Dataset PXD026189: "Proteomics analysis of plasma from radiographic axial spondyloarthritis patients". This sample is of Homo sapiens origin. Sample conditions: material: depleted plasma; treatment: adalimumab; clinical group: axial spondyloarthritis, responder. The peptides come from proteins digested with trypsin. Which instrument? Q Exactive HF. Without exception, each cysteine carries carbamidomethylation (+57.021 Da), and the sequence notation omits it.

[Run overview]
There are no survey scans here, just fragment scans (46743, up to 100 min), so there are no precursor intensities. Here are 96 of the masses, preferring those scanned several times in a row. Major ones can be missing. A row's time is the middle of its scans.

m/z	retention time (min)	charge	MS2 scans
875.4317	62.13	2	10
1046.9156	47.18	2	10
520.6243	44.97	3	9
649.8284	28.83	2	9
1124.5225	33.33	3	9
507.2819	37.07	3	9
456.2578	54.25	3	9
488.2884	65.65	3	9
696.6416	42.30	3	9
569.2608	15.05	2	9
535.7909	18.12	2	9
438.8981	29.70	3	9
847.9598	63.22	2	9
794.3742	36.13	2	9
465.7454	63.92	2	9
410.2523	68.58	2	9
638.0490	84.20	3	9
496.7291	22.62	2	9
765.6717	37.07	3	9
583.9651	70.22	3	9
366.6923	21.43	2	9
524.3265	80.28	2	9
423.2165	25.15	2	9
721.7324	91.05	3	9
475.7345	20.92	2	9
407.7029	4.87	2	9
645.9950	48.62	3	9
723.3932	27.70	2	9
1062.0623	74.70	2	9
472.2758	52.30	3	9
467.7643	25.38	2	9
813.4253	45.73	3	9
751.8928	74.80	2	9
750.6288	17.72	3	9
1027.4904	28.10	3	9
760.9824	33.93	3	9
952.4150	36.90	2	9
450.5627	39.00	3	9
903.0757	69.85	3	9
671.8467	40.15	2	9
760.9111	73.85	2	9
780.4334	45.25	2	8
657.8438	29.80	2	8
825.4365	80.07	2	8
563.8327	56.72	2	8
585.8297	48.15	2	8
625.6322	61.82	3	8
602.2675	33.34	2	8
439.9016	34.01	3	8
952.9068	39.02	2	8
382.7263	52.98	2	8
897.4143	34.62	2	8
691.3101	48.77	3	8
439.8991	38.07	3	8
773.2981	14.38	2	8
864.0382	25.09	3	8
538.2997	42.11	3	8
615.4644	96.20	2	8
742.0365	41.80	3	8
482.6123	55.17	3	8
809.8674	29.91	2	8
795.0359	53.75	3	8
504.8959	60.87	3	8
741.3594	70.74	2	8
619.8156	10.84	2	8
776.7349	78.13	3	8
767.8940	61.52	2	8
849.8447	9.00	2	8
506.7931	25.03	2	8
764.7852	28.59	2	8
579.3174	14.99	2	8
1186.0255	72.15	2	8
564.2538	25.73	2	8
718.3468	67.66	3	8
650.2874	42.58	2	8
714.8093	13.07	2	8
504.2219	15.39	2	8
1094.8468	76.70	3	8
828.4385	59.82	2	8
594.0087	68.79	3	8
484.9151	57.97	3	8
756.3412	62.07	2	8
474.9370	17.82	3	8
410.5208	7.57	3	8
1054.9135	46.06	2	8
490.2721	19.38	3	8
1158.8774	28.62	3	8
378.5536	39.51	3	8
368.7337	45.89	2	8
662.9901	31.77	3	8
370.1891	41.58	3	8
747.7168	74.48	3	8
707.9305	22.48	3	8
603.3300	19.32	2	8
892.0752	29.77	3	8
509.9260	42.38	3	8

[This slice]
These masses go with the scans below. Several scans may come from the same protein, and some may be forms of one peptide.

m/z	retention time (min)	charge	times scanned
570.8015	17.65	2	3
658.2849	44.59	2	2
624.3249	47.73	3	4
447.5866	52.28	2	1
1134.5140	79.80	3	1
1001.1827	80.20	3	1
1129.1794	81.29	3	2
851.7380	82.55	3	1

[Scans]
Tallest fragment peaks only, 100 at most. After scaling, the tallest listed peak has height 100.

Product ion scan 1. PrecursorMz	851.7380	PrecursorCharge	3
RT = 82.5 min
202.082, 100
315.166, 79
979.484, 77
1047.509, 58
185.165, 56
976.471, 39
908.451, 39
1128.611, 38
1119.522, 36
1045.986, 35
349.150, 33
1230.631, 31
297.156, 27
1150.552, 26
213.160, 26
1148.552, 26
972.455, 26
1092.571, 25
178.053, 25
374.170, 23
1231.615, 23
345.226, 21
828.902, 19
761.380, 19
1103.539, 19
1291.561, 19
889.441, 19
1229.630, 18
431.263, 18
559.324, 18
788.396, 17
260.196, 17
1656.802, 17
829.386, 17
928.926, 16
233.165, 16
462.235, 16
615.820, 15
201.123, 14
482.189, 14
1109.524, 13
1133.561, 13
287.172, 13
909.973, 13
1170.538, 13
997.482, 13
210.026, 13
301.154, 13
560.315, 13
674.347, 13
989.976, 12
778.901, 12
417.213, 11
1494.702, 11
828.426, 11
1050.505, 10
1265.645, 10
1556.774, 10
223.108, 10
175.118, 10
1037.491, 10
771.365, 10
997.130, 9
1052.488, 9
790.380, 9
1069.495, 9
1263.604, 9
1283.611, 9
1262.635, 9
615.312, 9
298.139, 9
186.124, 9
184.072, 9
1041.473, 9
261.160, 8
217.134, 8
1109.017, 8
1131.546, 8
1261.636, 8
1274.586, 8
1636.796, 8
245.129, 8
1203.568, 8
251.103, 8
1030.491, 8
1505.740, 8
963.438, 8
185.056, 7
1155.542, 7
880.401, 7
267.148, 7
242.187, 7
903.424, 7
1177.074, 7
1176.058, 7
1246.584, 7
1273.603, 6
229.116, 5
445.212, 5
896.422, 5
Assignment: no confident match

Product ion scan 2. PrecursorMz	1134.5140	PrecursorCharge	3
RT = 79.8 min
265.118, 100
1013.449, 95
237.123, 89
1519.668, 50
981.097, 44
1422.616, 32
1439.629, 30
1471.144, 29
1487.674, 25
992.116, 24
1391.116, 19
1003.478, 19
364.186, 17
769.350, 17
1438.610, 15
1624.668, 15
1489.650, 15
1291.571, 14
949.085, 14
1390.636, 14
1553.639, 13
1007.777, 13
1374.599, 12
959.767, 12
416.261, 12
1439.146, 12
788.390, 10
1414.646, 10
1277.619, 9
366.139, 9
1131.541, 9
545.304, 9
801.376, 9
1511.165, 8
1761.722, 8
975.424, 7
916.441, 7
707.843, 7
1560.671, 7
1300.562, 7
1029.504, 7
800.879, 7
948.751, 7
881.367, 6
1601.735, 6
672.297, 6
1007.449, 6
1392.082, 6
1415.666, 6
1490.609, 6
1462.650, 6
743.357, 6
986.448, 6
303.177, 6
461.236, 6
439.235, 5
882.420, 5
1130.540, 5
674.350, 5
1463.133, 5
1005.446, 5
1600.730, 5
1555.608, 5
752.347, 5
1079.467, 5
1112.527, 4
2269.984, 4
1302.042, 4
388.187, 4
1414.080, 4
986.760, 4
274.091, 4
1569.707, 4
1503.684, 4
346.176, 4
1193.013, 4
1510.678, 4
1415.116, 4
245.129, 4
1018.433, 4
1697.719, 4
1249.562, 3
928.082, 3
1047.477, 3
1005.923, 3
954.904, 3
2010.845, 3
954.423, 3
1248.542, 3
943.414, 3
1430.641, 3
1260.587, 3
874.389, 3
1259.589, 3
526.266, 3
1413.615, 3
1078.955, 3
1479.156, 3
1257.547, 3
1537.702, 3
Assignment: TYVPPPFSQDLFTFHADM(ox)CQSQNEELQR
Certainty: very strong, 99%
Source protein: Afamin (AFM, P43652)
Ion assignments: 237.123: a2, 245.129: PF internal, 265.118: b2, 303.177: y2, 346.176: b3-H2O, 364.186: b3, 416.261: y3, 439.235: PPPF internal, 461.236: b4, 526.266: PPPFS internal, 545.304: y4, 672.297: PPFSQD internal, 674.350: y5, 788.390: y6, 881.367: y14^2+, 916.441: y7, 954.904: y15^2+, 986.448: y8-NH3, 1003.478: y8, 1013.449: y25^3+, 1047.477: b18-NH3^2+, 1078.955: y17^2+, 1131.541: y9, 1193.013: y19^2+, 1248.542: y20-NH3^2+, 1291.571: y10, 1300.562: y21^2+, 1374.599: y11-CH4SO, 1413.615: y23-H2O^2+, 1422.616: y23^2+, 1438.610: y11, 1439.146: y24-CH4SO^2+, 1471.144: y24^2+, 1487.674: y25-CH4SO^2+, 1510.678: y25-H2O^2+, 1511.165: y25-NH3^2+, 1519.668: y25^2+, 1553.639: y12, 1560.671: y13-CH4SO, 1624.668: y13, 1697.719: y14-CH4SO, 1761.722: y14, 2269.984: y18

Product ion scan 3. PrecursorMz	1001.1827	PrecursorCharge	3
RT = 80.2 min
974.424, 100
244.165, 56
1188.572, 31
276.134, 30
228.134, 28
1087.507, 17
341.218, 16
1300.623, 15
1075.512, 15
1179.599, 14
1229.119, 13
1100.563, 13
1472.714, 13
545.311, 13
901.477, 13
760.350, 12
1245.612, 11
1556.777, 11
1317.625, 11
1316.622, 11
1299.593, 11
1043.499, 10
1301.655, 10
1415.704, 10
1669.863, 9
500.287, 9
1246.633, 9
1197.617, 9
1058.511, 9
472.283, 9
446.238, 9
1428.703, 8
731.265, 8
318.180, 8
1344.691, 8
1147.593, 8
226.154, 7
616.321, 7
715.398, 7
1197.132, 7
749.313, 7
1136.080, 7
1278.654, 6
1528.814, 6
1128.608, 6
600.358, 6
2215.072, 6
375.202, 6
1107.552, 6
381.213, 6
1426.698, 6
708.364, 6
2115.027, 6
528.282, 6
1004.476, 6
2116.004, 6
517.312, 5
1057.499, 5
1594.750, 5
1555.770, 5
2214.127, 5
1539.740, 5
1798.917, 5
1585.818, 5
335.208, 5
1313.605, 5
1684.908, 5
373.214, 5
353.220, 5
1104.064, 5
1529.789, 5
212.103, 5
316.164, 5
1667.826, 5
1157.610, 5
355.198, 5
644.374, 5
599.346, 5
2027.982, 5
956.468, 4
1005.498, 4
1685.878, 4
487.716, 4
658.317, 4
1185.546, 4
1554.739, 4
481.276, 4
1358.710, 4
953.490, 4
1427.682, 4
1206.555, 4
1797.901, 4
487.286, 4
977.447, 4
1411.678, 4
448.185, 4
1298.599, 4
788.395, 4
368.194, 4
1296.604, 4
Assignment: GLFQVVSGGM(ox)VLQLQQGDQVWVEKDPK
Certainty: very strong, 99%
Source protein: Complement C1q subcomponent subunit A (C1QA, P02745)
Ion assignments: 226.154: y2-H2O, 244.165: y2, 318.180: b3, 341.218: VLQ internal, 375.202: FQV internal, 446.238: b4, 487.286: y4, 517.312: a5, 528.282: b5-NH3, 545.311: b5, 616.321: y5, 644.374: b6, 715.398: y6, 901.477: y7, 1107.552: y19^2+, 1128.608: y9, 1136.080: y20^2+, 1147.593: y21-CH4SO^2+, 1179.599: y21^2+, 1229.119: y22^2+, 1278.654: y23^2+, 1411.678: y12-NH3, 1428.703: y12, 1539.740: y13-NH3, 1556.777: y13, 1669.863: y14, 1797.901: y15, 1798.917: y15 iso1, 2214.127: y19

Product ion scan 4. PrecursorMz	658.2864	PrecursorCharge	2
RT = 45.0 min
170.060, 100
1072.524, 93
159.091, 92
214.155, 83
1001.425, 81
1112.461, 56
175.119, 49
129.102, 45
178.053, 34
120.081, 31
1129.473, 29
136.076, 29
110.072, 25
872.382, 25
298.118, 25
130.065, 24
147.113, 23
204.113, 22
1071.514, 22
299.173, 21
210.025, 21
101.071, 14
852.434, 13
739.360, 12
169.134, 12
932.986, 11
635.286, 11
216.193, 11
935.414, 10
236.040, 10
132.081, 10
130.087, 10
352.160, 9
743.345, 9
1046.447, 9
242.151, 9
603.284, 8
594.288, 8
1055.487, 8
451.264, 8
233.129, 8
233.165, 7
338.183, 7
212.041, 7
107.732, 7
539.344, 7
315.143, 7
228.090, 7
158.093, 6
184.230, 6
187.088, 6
Assignment: WQEEM(diox)ELYR
Certainty: strong, 85%
Source protein: Apolipoprotein A-I (APOA1, P02647)
Ion assignments: 101.071: imm. Q, 136.076: imm. Y, 158.093: y1-NH3, 159.091: imm. W, 175.119: y1, 298.118: b2-NH3, 315.143: b2, 338.183: y2, 451.264: y3, 743.345: y5, 872.382: y6, 1001.425: y7, 1112.461: y8-NH3, 1129.473: y8

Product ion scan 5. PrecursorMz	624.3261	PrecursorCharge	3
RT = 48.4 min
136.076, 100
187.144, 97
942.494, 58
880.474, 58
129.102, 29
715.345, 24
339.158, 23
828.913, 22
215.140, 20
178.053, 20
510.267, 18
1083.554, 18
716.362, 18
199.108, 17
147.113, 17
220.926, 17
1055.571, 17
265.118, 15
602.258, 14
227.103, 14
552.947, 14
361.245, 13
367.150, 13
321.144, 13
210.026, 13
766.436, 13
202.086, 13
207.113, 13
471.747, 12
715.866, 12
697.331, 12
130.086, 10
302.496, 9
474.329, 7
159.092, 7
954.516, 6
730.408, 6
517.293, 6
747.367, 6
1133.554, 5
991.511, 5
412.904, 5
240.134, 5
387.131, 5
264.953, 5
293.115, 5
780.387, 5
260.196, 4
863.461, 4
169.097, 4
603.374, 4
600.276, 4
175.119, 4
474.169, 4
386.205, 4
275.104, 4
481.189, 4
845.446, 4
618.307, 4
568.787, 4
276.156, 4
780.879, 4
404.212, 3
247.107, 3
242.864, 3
Assignment: TLPECSKLPN(deam)NVLQEK
Certainty: strong, 95%
Source protein: Afamin (AFM, P43652)
Ion assignments: 129.102: y1-H2O, 130.086: y1-NH3, 147.113: y1, 187.144: a2, 215.140: b2, 276.156: y2, 386.205: y3-H2O, 387.131: PEC internal, 404.212: y3, 471.747: y8^2+, 517.293: y4, 552.947: y14^3+, 602.258: PECSK internal, 715.345: PECSKL internal, 715.866: y12^2+, 716.362: y12^2+ iso1, 730.408: y6, 780.387: y13^2+, 828.913: y14^2+, 845.446: y7, 942.494: y8, 1055.571: y9

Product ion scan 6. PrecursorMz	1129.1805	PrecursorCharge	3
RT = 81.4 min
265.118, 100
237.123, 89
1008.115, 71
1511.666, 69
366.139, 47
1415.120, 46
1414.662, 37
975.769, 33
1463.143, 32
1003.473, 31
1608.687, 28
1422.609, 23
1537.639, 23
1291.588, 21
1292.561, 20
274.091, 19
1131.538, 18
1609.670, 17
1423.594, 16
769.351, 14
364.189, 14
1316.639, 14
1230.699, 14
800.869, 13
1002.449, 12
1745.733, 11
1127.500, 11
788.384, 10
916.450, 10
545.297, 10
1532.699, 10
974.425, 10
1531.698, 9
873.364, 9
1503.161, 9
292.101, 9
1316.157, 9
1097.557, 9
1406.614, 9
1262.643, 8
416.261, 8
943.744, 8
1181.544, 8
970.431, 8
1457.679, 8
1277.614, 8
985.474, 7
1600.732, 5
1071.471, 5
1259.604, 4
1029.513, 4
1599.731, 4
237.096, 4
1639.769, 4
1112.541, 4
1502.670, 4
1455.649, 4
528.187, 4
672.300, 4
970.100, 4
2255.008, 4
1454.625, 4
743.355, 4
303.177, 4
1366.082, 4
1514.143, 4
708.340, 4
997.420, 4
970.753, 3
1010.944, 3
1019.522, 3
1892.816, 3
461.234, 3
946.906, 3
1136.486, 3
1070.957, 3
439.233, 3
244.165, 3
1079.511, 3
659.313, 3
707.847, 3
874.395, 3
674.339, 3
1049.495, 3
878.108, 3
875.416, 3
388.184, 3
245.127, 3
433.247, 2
Against scan 2, the neutral mass is about 16.00 Da lighter. The peaks in common include scan 2's y3, y4, y5, y6, y7, y8, y9 and y10. Moved by the same mass, divided by the ion's charge: scan 2's y11 to 1422.609, y12 to 1537.639, y13 to 1608.687, y14 to 1745.733, y14^2+ to 873.364.
Assignment: TYVPPPFSQDLFTFHADMCQSQNEELQR
Certainty: very strong, 99%
Source protein: Afamin (AFM, P43652)
Ion assignments: 237.123: a2, 245.127: PF internal, 265.118: b2, 303.177: y2, 364.189: b3, 416.261: y3, 433.247: a4, 439.233: PPPF internal, 461.234: b4, 545.297: y4, 672.300: PPFSQD internal, 674.339: y5, 788.384: y6, 873.364: y14^2+, 916.450: y7, 946.906: y15^2+, 985.474: y8-H2O, 997.420: y16^2+, 1003.473: y8, 1008.115: y25^3+, 1070.957: y17^2+, 1127.500: y18^2+, 1131.538: y9, 1291.588: y10, 1292.561: y21^2+, 1366.082: y22^2+, 1422.609: y11, 1454.625: y24-NH3^2+, 1463.143: y24^2+, 1502.670: y25-H2O^2+, 1503.161: y25-NH3^2+, 1511.666: y25^2+, 1537.639: y12, 1608.687: y13, 1745.733: y14, 1892.816: y15, 2255.008: b19

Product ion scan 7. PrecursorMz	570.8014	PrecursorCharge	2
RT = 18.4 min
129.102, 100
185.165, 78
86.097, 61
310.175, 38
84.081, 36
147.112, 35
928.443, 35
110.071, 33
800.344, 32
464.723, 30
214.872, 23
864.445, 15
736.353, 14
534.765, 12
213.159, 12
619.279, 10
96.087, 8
Assignment: LVKDM(ox)VEYK
Certainty: very strong, 99%
Source protein: Afamin (AFM, P43652)
Ion assignments: 84.081: imm. K-NH3, 86.097: imm. L/I, 129.102: y1-H2O, 147.112: y1, 185.165: a2, 213.159: b2, 310.175: y2, 464.723: y7^2+, 736.353: y6-CH4SO, 800.344: y6, 864.445: y7-CH4SO, 928.443: y7

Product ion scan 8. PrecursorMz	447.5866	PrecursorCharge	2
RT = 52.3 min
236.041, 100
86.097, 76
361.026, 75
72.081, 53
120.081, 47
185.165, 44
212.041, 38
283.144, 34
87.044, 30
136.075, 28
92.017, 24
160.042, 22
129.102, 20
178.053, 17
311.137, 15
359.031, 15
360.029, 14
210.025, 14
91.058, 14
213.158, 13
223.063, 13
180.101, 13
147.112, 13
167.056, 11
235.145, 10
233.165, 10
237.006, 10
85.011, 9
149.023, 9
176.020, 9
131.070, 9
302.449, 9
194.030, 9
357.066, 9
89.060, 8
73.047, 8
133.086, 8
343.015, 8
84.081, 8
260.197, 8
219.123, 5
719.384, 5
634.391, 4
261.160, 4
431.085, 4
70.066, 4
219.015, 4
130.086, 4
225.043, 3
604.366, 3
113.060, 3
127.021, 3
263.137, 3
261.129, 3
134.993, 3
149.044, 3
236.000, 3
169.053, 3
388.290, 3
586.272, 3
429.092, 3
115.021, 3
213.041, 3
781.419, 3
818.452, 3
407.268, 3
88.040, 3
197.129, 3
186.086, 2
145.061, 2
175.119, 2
Assignment: not identified

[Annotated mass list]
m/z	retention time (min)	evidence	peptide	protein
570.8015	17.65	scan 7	LVKDM(ox)VEYK	AFM
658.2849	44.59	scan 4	WQEEM(diox)ELYR	APOA1
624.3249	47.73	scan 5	TLPECSKLPN(deam)NVLQEK	AFM
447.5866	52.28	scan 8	unknown	-
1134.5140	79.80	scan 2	TYVPPPFSQDLFTFHADM(ox)CQSQNEELQR	AFM
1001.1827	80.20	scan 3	GLFQVVSGGM(ox)VLQLQQGDQVWVEKDPK	C1QA
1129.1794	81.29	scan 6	TYVPPPFSQDLFTFHADMCQSQNEELQR	AFM
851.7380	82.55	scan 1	unknown	-

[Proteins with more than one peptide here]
- Scans 2, 5, 6 and 7: 3 peptides of Afamin (AFM, P43652). These scans cover residues 66-74, 82-97 and 518-545 of its 599 residues.